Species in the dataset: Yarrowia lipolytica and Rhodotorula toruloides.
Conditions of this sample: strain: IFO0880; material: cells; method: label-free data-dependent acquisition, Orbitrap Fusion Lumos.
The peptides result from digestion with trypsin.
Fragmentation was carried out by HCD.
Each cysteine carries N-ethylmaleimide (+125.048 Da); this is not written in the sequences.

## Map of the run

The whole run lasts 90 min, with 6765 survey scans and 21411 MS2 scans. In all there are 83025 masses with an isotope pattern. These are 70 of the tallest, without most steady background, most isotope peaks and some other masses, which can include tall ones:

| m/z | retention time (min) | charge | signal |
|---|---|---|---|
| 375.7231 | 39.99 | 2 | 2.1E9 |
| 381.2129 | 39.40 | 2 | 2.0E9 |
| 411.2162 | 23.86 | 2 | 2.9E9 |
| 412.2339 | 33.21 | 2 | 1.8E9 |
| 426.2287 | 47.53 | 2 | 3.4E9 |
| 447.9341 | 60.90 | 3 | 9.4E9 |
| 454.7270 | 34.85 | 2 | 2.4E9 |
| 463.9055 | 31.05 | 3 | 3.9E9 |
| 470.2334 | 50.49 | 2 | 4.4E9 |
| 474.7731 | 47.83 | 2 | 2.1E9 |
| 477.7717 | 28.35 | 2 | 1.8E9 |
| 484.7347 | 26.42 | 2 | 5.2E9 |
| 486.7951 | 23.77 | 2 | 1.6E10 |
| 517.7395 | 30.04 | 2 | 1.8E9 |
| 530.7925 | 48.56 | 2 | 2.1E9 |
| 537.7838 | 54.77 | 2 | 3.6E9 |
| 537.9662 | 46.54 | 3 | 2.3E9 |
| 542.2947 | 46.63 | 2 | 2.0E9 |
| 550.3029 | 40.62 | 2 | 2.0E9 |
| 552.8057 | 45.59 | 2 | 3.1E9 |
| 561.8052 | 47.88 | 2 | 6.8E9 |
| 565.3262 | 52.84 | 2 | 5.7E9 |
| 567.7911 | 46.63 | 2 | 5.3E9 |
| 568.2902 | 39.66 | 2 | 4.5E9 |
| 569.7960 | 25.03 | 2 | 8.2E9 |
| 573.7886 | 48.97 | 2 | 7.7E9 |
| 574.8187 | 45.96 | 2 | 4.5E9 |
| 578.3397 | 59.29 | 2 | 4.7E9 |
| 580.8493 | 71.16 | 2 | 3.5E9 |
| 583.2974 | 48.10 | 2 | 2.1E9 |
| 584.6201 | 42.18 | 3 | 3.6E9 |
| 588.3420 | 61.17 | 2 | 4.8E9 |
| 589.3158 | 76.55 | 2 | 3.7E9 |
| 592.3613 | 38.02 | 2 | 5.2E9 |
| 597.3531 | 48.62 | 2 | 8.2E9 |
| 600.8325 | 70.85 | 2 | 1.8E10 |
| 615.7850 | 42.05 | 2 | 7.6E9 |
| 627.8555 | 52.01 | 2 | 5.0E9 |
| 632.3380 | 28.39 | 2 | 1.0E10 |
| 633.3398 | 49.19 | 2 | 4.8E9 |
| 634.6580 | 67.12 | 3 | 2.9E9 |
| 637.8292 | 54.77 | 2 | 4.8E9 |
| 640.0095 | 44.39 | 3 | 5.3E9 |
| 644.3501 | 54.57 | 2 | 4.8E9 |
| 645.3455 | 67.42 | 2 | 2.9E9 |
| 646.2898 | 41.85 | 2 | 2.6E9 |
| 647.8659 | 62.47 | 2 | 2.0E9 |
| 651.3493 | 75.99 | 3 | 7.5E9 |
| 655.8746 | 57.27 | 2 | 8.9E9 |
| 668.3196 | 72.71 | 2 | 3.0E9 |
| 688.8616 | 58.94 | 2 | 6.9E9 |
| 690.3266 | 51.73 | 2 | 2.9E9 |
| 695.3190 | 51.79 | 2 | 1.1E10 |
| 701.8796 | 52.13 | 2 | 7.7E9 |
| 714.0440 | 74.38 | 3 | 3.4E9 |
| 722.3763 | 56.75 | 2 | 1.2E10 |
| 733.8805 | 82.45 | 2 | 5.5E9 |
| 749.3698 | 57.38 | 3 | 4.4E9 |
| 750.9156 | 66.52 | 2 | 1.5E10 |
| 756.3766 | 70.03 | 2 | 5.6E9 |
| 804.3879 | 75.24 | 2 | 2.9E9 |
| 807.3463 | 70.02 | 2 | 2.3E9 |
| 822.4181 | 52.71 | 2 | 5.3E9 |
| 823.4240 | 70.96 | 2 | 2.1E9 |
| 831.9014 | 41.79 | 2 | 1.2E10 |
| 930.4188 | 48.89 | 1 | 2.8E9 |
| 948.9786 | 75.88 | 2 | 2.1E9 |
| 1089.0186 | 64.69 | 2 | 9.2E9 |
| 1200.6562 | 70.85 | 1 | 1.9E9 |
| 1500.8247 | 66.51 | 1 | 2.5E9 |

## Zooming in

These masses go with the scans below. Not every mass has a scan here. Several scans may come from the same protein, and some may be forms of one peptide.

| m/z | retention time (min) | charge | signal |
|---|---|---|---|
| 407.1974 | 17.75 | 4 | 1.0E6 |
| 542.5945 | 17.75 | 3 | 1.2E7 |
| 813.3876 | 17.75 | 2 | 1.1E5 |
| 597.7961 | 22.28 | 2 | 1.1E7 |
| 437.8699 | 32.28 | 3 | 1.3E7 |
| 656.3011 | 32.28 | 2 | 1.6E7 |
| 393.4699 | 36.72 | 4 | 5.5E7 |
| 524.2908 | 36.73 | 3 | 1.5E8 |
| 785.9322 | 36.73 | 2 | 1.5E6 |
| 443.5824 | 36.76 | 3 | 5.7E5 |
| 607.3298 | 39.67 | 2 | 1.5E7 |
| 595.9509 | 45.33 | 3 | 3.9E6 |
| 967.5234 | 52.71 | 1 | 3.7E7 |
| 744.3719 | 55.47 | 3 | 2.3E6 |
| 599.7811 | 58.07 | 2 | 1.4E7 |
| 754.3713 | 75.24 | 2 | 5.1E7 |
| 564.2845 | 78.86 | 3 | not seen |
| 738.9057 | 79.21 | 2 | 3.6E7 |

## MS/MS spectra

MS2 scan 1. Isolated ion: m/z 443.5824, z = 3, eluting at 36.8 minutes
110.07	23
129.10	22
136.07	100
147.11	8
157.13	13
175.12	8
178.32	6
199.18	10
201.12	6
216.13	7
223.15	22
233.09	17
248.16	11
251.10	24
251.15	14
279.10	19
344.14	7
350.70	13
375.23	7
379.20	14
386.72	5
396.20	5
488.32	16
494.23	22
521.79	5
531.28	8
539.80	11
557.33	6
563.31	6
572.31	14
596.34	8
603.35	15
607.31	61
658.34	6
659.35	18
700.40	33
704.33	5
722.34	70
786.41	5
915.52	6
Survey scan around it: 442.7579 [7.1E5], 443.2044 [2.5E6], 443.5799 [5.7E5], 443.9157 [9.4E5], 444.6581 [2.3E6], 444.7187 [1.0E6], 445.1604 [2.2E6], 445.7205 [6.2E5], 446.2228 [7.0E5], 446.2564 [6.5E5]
Assignment: HIYSKPDLVTR
Confidence: 99%
Source protein: Eukaryotic translation initiation factor 3 subunit C (NIP1, A0A2T0AEI7)
Peak annotations:
110.07	23	imm(H)
129.10	22	none
136.07	100	imm(Y)
147.11	8	none
157.13	13	none
175.12	8	y1
178.32	6	none
199.18	10	none
201.12	6	VT internal
216.13	7	SK internal
223.15	22	a2
233.09	17	YS-H2O internal
248.16	11	none
251.10	24	YS internal
251.15	14	b2
279.10	19	none
344.14	7	none
350.70	13	y6++
375.23	7	y3
379.20	14	YSK internal
386.72	5	none
396.20	5	b3-H2O
488.32	16	y4
494.23	22	none
521.79	5	none
531.28	8	y9-NH3++
539.80	11	y9++
557.33	6	none
563.31	6	none
572.31	14	none
596.34	8	y10++
603.35	15	y5
607.31	61	none
658.34	6	none
659.35	18	none
700.40	33	y6
704.33	5	none
722.34	70	none
786.41	5	none
915.52	6	y8

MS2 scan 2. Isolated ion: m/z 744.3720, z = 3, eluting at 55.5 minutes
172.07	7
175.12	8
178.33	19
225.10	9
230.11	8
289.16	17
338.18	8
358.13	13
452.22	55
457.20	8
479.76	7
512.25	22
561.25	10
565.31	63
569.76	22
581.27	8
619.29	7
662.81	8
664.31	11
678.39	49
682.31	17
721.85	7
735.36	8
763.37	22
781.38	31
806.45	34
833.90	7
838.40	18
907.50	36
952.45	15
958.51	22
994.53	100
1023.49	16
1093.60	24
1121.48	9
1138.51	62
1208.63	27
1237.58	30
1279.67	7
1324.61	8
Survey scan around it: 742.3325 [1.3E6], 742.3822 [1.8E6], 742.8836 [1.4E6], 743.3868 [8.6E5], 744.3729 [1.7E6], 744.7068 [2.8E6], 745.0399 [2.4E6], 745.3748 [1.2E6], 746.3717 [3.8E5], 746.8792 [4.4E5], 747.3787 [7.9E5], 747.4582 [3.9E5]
Assignment: SHLQDTVGNADVSTQILYNR
Confidence: 99%
Source protein: Eukaryotic translation initiation factor 3 subunit C (NIP1, A0A2T0AEI7)
Peak annotations:
172.07	7	GN internal
175.12	8	y1
178.33	19	none
225.10	9	b2
230.11	8	TQ internal
289.16	17	y2
338.18	8	b3
358.13	13	GNAD internal
452.22	55	y3
457.20	8	none
479.76	7	none
512.25	22	b10++
561.25	10	b11-NH3++
565.31	63	y4
569.76	22	b11++
581.27	8	b5
619.29	7	b12++
662.81	8	b13++
664.31	11	b6-H2O
678.39	49	y5
682.31	17	b6
721.85	7	none
735.36	8	none
763.37	22	b7-H2O
781.38	31	b7
806.45	34	y6
833.90	7	b16++
838.40	18	b8
907.50	36	y7
952.45	15	b9
958.51	22	none
994.53	100	y8
1023.49	16	b10
1093.60	24	y9
1121.48	9	b11-NH3
1138.51	62	b11
1208.63	27	y10
1237.58	30	b12
1279.67	7	y11
1324.61	8	b13

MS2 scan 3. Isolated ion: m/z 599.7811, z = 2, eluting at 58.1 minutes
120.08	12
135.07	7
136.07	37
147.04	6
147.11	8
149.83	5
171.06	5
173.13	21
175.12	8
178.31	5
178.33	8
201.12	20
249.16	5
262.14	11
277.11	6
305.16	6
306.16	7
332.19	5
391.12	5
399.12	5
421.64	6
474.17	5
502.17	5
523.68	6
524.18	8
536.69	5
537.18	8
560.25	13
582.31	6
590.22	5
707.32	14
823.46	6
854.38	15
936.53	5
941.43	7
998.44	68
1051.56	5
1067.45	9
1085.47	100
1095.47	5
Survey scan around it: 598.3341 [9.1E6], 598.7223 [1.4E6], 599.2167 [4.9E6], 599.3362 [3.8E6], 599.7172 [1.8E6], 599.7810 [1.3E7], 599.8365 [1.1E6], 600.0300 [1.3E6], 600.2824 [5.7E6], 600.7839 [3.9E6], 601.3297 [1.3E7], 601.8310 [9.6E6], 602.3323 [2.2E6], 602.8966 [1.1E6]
Assignment: ISGSFFCGQK
Confidence: 99%
Source protein: Methionine aminopeptidase (AAT19DRAFT_15609, A0A2T0A7N9)
Peak annotations:
120.08	12	imm(F)
135.07	7	none
136.07	37	none
147.04	6	none
147.11	8	y1
149.83	5	none
171.06	5	none
173.13	21	a2
175.12	8	none
178.31	5	none
178.33	8	none
201.12	20	b2
249.16	5	none
262.14	11	none
277.11	6	none
305.16	6	none
306.16	7	none
332.19	5	y3
391.12	5	none
399.12	5	none
421.64	6	none
474.17	5	none
502.17	5	none
523.68	6	none
524.18	8	none
536.69	5	none
537.18	8	none
560.25	13	y4
582.31	6	none
590.22	5	none
707.32	14	y5
823.46	6	none
854.38	15	y6
936.53	5	none
941.43	7	none
998.44	68	y8
1051.56	5	none
1067.45	9	y9-H2O
1085.47	100	y9
1095.47	5	none

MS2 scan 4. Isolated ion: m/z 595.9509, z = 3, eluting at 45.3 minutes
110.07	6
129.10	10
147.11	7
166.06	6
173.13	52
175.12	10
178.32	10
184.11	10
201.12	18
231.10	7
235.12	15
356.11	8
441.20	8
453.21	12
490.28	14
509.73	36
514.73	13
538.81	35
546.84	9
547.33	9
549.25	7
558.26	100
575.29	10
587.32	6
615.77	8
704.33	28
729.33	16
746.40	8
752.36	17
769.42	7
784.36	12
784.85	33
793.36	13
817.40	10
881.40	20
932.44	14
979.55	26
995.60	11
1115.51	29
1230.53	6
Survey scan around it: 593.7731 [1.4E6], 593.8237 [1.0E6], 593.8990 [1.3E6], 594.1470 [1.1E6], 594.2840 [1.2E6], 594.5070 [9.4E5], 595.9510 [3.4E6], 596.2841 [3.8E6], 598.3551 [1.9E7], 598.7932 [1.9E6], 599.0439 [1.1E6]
Assignment: SLQNLDPHQ[+0.9840]GEYIDR
Confidence: 98%
Source protein: Eukaryotic translation initiation factor 3 subunit C (NIP1, A0A2T0AEI7)
Peak annotations:
110.07	6	imm(H)
129.10	10	none
147.11	7	none
166.06	6	none
173.13	52	a2
175.12	10	y1
178.32	10	none
184.11	10	none
201.12	18	b2
231.10	7	none
235.12	15	PH internal
356.11	8	none
441.20	8	none
453.21	12	none
490.28	14	none
509.73	36	y8++
514.73	13	none
538.81	35	none
546.84	9	none
547.33	9	none
549.25	7	y9-H2O++
558.26	100	y9++
575.29	10	none
587.32	6	none
615.77	8	y10++
704.33	28	none
729.33	16	y12++
746.40	8	none
752.36	17	y6
769.42	7	none
784.36	12	y13-H2O++
784.85	33	y13-NH3++
793.36	13	y13++
817.40	10	none
881.40	20	y7
932.44	14	none
979.55	26	none
995.60	11	none
1115.51	29	y9
1230.53	6	y10

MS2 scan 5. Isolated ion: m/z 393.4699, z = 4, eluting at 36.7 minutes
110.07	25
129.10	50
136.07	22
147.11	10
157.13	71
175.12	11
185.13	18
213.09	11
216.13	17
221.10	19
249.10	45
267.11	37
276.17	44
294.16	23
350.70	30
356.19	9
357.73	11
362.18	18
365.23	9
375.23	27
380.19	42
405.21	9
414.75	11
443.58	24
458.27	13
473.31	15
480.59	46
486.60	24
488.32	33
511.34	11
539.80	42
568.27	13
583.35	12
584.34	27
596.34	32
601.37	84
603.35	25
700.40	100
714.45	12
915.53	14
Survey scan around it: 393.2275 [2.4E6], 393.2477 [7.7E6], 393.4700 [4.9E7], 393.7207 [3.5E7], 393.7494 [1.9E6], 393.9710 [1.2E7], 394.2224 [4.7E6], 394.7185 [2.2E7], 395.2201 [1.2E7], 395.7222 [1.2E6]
Relative to scan 1, this peptide measures about 242.13 Da heavier. The peaks in common include scan 1's y3, y4, y5, y6, y6++, y8, y9++ and y10++.
Assignment: LEHIYSKPDLVTR
Confidence: 99%
Source protein: Eukaryotic translation initiation factor 3 subunit C (NIP1, A0A2T0AEI7)
Peak annotations:
110.07	25	imm(H)
129.10	50	none
136.07	22	imm(Y)
147.11	10	none
157.13	71	none
175.12	11	y1
185.13	18	none
213.09	11	PD internal
216.13	17	SK internal
221.10	19	none
249.10	45	EH-H2O internal
267.11	37	EH internal
276.17	44	y2
294.16	23	none
350.70	30	y6++
356.19	9	none
357.73	11	none
362.18	18	b3-H2O
365.23	9	none
375.23	27	y3
380.19	42	b3
405.21	9	none
414.75	11	y7++
443.58	24	y11+++
458.27	13	y8++
473.31	15	none
480.59	46	none
486.60	24	y12+++
488.32	33	y4
511.34	11	none
539.80	42	y9++
568.27	13	none
583.35	12	none
584.34	27	none
596.34	32	y10++
601.37	84	none
603.35	25	y5
700.40	100	y6
714.45	12	none
915.53	14	y8

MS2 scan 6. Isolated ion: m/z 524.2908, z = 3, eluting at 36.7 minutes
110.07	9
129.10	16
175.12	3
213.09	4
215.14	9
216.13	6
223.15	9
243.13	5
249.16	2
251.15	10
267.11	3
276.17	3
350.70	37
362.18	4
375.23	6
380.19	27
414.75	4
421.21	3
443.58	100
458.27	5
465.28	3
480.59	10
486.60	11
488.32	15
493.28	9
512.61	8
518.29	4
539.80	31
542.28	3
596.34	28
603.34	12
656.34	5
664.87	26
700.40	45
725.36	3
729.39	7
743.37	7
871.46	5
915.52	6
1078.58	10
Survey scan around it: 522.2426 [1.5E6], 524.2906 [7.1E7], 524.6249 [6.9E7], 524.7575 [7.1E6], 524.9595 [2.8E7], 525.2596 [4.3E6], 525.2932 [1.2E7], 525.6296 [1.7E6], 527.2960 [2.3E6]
Same neutral mass as scan 5, in a different charge state and at about the same time. Shared peaks include scan 5's y6++, y7++, y8, y8++, y9++, y10++, y11+++ and y12+++.
Assignment: LEHIYSKPDLVTR
Confidence: 99%
Source protein: Eukaryotic translation initiation factor 3 subunit C (NIP1, A0A2T0AEI7)
Peak annotations:
110.07	9	imm(H)
129.10	16	none
175.12	3	y1
213.09	4	PD internal
215.14	9	a2
216.13	6	SK internal
223.15	9	HI-CO internal
243.13	5	b2
249.16	2	none
251.15	10	HI internal
267.11	3	EH internal
276.17	3	y2
350.70	37	y6++
362.18	4	b3-H2O
375.23	6	y3
380.19	27	b3
414.75	4	y7++
421.21	3	none
443.58	100	y11+++
458.27	5	y8++
465.28	3	a4
480.59	10	none
486.60	11	y12+++
488.32	15	y4
493.28	9	b4
512.61	8	none
518.29	4	p-H2O+++
539.80	31	y9++
542.28	3	b9++
596.34	28	y10++
603.34	12	y5
656.34	5	b5
664.87	26	y11++
700.40	45	y6
725.36	3	b6-H2O
729.39	7	y12++
743.37	7	b6
871.46	5	b7
915.52	6	y8
1078.58	10	y9

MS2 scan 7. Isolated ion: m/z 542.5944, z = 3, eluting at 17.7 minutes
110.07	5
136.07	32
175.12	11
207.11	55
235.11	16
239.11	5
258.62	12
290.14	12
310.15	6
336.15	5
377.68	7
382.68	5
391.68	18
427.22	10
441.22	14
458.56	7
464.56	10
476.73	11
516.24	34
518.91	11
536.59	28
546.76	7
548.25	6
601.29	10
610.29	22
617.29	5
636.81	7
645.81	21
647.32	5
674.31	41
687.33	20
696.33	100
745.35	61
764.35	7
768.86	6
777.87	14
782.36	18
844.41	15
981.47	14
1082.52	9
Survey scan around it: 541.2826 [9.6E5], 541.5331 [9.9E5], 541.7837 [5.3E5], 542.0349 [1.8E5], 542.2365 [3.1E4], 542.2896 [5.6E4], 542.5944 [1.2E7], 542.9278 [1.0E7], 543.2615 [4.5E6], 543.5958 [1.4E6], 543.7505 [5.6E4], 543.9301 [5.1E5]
Assignment: AYTAHTHVAGTPEDR
Confidence: 99%
Source protein: Glutamate carboxypeptidase II (AAT19DRAFT_11171, A0A2S9ZXE8)
Peak annotations:
110.07	5	imm(H)
136.07	32	imm(Y)
175.12	11	y1
207.11	55	a2
235.11	16	b2
239.11	5	HT internal
258.62	12	y4++
290.14	12	y2
310.15	6	TAH internal
336.15	5	b3
377.68	7	none
382.68	5	b7-H2O++
391.68	18	b7++
427.22	10	none
441.22	14	b8++
458.56	7	none
464.56	10	y13+++
476.73	11	b9++
516.24	34	y4
518.91	11	y14+++
536.59	28	p-H2O+++
546.76	7	b11-H2O++
548.25	6	none
601.29	10	y11-H2O++
610.29	22	y11++
617.29	5	y5
636.81	7	y12-H2O++
645.81	21	y12++
647.32	5	none
674.31	41	y6
687.33	20	y13-H2O++
696.33	100	y13++
745.35	61	y7
764.35	7	b7-H2O
768.86	6	y14-H2O++
777.87	14	y14++
782.36	18	b7
844.41	15	y8
981.47	14	y9
1082.52	9	y10

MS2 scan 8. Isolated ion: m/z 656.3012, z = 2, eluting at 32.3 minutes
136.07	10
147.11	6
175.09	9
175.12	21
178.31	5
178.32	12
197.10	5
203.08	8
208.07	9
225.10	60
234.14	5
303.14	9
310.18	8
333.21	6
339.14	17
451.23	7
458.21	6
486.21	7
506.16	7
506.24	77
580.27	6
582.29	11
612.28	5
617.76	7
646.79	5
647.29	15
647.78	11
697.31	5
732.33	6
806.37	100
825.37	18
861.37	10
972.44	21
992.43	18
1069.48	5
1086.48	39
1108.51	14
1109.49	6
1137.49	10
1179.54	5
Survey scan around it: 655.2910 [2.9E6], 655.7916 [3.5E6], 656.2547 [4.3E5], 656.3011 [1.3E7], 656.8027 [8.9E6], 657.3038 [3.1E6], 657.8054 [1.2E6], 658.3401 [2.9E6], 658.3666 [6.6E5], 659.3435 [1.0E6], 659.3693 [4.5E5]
Assignment: YRADPEEFER
Confidence: 99%
Source protein: Eukaryotic translation initiation factor 3 subunit C (NIP1, A0A2T0AEI7)
Peak annotations:
136.07	10	imm(Y)
147.11	6	none
175.09	9	none
175.12	21	y1
178.31	5	none
178.32	12	none
197.10	5	none
203.08	8	none
208.07	9	none
225.10	60	none
234.14	5	none
303.14	9	b2-NH3
310.18	8	none
333.21	6	none
339.14	17	none
451.23	7	y3
458.21	6	none
486.21	7	none
506.16	7	none
506.24	77	b4
580.27	6	y4
582.29	11	none
612.28	5	none
617.76	7	none
646.79	5	none
647.29	15	p-H2O++
647.78	11	p-NH3++
697.31	5	none
732.33	6	b6
806.37	100	y6
825.37	18	none
861.37	10	b7
972.44	21	none
992.43	18	y8
1069.48	5	none
1086.48	39	none
1108.51	14	none
1109.49	6	a9
1137.49	10	b9
1179.54	5	none

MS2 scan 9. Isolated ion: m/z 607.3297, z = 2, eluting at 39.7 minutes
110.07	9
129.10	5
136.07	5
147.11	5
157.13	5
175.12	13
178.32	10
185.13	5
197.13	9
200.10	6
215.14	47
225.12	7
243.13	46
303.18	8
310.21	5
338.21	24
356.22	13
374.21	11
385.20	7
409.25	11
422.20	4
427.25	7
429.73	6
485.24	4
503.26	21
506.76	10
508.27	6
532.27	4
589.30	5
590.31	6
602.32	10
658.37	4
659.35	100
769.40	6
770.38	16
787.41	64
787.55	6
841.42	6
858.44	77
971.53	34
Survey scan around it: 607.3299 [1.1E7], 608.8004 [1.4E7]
Assignment: ELLAQGVQ[+0.9840]AQR
Confidence: 99%
Source protein: Eukaryotic translation initiation factor 3 subunit C (NIP1, A0A2T0AEI7)
Peak annotations:
110.07	9	none
129.10	5	none
136.07	5	none
147.11	5	none
157.13	5	LA-CO internal
175.12	13	y1
178.32	10	none
185.13	5	LA internal
197.13	9	none
200.10	6	AQ internal
215.14	47	a2
225.12	7	b2-H2O
243.13	46	b2
303.18	8	y2
310.21	5	none
338.21	24	b3-H2O
356.22	13	b3
374.21	11	y3
385.20	7	none
409.25	11	b4-H2O
422.20	4	none
427.25	7	b4
429.73	6	y8++
485.24	4	y4-H2O
503.26	21	y4
506.76	10	none
508.27	6	none
532.27	4	none
589.30	5	none
590.31	6	none
602.32	10	y5
658.37	4	none
659.35	100	y6
769.40	6	none
770.38	16	y7-NH3
787.41	64	y7
787.55	6	none
841.42	6	y8-NH3
858.44	77	y8
971.53	34	y9

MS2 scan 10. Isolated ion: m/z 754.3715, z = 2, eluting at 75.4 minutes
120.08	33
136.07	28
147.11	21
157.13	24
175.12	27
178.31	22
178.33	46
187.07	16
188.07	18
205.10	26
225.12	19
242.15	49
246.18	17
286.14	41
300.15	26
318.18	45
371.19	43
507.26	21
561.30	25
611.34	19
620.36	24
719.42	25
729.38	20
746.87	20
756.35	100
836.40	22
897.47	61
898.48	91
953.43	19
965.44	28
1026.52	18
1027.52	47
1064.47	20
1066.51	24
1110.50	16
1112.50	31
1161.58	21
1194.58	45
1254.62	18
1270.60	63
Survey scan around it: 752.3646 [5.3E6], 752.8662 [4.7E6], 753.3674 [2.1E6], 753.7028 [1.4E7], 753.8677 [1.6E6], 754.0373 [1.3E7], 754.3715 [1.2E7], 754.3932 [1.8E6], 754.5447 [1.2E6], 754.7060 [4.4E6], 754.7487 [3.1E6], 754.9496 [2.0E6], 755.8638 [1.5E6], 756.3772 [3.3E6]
Assignment: unassigned

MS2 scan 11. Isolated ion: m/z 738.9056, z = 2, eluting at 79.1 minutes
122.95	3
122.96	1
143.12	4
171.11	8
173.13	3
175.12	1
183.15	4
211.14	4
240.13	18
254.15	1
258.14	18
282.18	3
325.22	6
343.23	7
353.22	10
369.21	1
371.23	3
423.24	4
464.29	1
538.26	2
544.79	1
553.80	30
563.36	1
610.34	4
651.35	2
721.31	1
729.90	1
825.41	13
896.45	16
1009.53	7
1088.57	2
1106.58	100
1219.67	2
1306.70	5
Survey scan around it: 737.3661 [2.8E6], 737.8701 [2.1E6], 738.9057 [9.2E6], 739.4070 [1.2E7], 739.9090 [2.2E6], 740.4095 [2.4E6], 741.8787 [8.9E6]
Assignment: VASLPLASSLDFTR
Confidence: 99%
Source protein: Glutamate carboxypeptidase II (AAT19DRAFT_11171, A0A2S9ZXE8)
Peak annotations:
122.95	3	none
122.96	1	none
143.12	4	a2
171.11	8	b2
173.13	3	none
175.12	1	y1
183.15	4	LP-CO internal
211.14	4	LP internal
240.13	18	b3-H2O
254.15	1	none
258.14	18	b3
282.18	3	PLA internal
325.22	6	none
343.23	7	a4
353.22	10	b4-H2O
369.21	1	ASLP internal
371.23	3	b4
423.24	4	y3
464.29	1	none
538.26	2	y4
544.79	1	y10-H2O++
553.80	30	y10++
563.36	1	b6-H2O
610.34	4	y11++
651.35	2	y5
721.31	1	none
729.90	1	p-H2O++
825.41	13	y7
896.45	16	y8
1009.53	7	y9
1088.57	2	y10-H2O
1106.58	100	y10
1219.67	2	y11
1306.70	5	y12

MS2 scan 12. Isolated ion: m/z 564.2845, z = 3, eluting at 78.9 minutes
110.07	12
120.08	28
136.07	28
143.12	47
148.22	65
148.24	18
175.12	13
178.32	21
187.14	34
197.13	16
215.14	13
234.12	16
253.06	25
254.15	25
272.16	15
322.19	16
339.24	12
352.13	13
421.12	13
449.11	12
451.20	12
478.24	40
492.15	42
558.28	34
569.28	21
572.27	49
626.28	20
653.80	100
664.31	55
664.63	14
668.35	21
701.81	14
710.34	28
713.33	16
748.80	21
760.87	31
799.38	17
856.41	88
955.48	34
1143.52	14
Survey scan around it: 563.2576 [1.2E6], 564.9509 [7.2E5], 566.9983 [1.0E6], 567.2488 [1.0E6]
Assignment: GLTIYGMVGMVEQHR
Confidence: 99%
Source protein: Uncharacterized protein (AAT19DRAFT_15954, A0A2T0A5A1)
Peak annotations:
110.07	12	imm(H)
120.08	28	none
136.07	28	imm(Y)
143.12	47	a2
148.22	65	none
148.24	18	none
175.12	13	y1
178.32	21	none
187.14	34	LT-CO internal
197.13	16	LT-H2O internal
215.14	13	LT internal
234.12	16	none
253.06	25	none
254.15	25	b3-H2O
272.16	15	b3
322.19	16	none
339.24	12	none
352.13	13	YGM internal
421.12	13	none
449.11	12	none
451.20	12	YGMV internal
478.24	40	y8++
492.15	42	none
558.28	34	p-H2O+++
569.28	21	y4
572.27	49	y10++
626.28	20	none
653.80	100	y11++
664.31	55	none
664.63	14	none
668.35	21	y5
701.81	14	none
710.34	28	y12++
713.33	16	none
748.80	21	none
760.87	31	y13++
799.38	17	y6
856.41	88	y7
955.48	34	y8
1143.52	14	none

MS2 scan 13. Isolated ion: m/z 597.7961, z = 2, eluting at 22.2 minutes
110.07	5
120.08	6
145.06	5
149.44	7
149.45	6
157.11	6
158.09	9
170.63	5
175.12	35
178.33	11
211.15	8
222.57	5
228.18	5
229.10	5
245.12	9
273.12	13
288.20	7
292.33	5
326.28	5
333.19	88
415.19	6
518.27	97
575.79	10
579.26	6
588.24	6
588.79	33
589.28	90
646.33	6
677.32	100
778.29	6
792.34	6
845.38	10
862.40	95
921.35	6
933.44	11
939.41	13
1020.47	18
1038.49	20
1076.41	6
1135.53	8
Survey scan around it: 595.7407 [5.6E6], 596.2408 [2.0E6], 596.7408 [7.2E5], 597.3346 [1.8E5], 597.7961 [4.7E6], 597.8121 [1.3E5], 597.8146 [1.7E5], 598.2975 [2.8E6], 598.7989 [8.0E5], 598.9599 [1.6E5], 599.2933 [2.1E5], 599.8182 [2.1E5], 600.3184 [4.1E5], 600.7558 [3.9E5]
Assignment: RVFDAGTDASR
Confidence: 99%
Source protein: Glutamate carboxypeptidase II (AAT19DRAFT_11171, A0A2S9ZXE8)
Peak annotations:
110.07	5	none
120.08	6	imm(F)
145.06	5	none
149.44	7	none
149.45	6	none
157.11	6	y1-H2O
158.09	9	y1-NH3
170.63	5	none
175.12	35	y1
178.33	11	none
211.15	8	none
222.57	5	none
228.18	5	a2
229.10	5	none
245.12	9	y2-NH3
273.12	13	none
288.20	7	none
292.33	5	none
326.28	5	none
333.19	88	y3
415.19	6	none
518.27	97	b4
575.79	10	none
579.26	6	none
588.24	6	none
588.79	33	p-H2O++
589.28	90	p-NH3++
646.33	6	b6
677.32	100	y7
778.29	6	none
792.34	6	y8
845.38	10	b8-NH3
862.40	95	b8
921.35	6	none
933.44	11	b9
939.41	13	y9
1020.47	18	b10
1038.49	20	y10
1076.41	6	none
1135.53	8	none

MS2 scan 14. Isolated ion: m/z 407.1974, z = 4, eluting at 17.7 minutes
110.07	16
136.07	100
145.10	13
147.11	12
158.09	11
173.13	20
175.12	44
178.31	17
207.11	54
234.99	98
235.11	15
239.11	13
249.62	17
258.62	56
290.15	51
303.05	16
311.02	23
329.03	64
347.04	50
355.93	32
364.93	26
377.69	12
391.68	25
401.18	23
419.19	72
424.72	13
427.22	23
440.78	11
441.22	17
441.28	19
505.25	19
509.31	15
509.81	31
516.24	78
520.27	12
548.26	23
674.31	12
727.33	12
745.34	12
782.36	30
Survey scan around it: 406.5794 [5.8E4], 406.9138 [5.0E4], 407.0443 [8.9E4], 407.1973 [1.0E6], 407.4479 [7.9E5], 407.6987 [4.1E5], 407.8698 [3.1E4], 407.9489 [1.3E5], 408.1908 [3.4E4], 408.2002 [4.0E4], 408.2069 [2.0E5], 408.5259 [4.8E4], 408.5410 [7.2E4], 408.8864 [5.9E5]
The same neutral mass as scan 7, in a different charge state and at about the same time. Shared peaks include that scan's b7++, b8++, y1, y2, y4, y4++, y6 and y7.
Assignment: AYTAHTHVAGTPEDR
Confidence: 99%
Source protein: Glutamate carboxypeptidase II (AAT19DRAFT_11171, A0A2S9ZXE8)
Peak annotations:
110.07	16	imm(H)
136.07	100	imm(Y)
145.10	13	none
147.11	12	none
158.09	11	y1-NH3
173.13	20	none
175.12	44	y1
178.31	17	none
207.11	54	a2
234.99	98	none
235.11	15	b2
239.11	13	HT internal
249.62	17	y4-H2O++
258.62	56	y4++
290.15	51	y2
303.05	16	none
311.02	23	none
329.03	64	none
347.04	50	none
355.93	32	none
364.93	26	none
377.69	12	none
391.68	25	b7++
401.18	23	y3-H2O
419.19	72	y3
424.72	13	none
427.22	23	none
440.78	11	none
441.22	17	b8++
441.28	19	none
505.25	19	b10++
509.31	15	none
509.81	31	none
516.24	78	y4
520.27	12	none
548.26	23	none
674.31	12	y6
727.33	12	y7-H2O
745.34	12	y7
782.36	30	b7

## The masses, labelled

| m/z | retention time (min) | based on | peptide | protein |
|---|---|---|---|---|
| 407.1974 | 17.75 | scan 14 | AYTAHTHVAGTPEDR | Glutamate carboxypeptidase II (A0A2S9ZXE8) |
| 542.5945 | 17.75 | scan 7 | AYTAHTHVAGTPEDR | Glutamate carboxypeptidase II (A0A2S9ZXE8) |
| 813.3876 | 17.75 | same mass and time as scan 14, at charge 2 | AYTAHTHVAGTPEDR | Glutamate carboxypeptidase II (A0A2S9ZXE8) |
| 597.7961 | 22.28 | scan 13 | RVFDAGTDASR | Glutamate carboxypeptidase II (A0A2S9ZXE8) |
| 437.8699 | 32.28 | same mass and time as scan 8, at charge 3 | YRADPEEFER | NIP1 |
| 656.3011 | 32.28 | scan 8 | YRADPEEFER | NIP1 |
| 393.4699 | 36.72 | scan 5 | LEHIYSKPDLVTR | NIP1 |
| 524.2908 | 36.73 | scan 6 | LEHIYSKPDLVTR | NIP1 |
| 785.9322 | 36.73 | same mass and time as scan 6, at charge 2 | LEHIYSKPDLVTR | NIP1 |
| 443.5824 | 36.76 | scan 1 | HIYSKPDLVTR | NIP1 |
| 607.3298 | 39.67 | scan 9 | ELLAQGVQ[+0.9840]AQR | NIP1 |
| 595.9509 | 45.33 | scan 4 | SLQNLDPHQ[+0.9840]GEYIDR | NIP1 |
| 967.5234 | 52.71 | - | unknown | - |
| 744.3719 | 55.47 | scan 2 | SHLQDTVGNADVSTQILYNR | NIP1 |
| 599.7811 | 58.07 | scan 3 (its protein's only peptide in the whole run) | ISGSFFCGQK | Methionine aminopeptidase (A0A2T0A7N9) (rests on one peptide) |
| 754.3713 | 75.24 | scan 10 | unknown | - |
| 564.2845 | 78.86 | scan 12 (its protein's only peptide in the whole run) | GLTIYGMVGMVEQHR | Uncharacterized protein (A0A2T0A5A1) (rests on one peptide) |
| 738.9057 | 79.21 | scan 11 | VASLPLASSLDFTR | Glutamate carboxypeptidase II (A0A2S9ZXE8) |

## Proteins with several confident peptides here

- Scans 1, 2, 4, 5, 6, 8 and 9: 6 peptides of Eukaryotic translation initiation factor 3 subunit C (NIP1, A0A2T0AEI7). These scans cover residues 140-149, 339-353, 388-400, 477-496 and 529-539 of its 834 residues.
- Scans 7, 11, 13 and 14: 3 peptides of Glutamate carboxypeptidase II (AAT19DRAFT_11171, A0A2S9ZXE8). These scans cover residues 118-132, 156-166 and 746-759 of its 882 residues.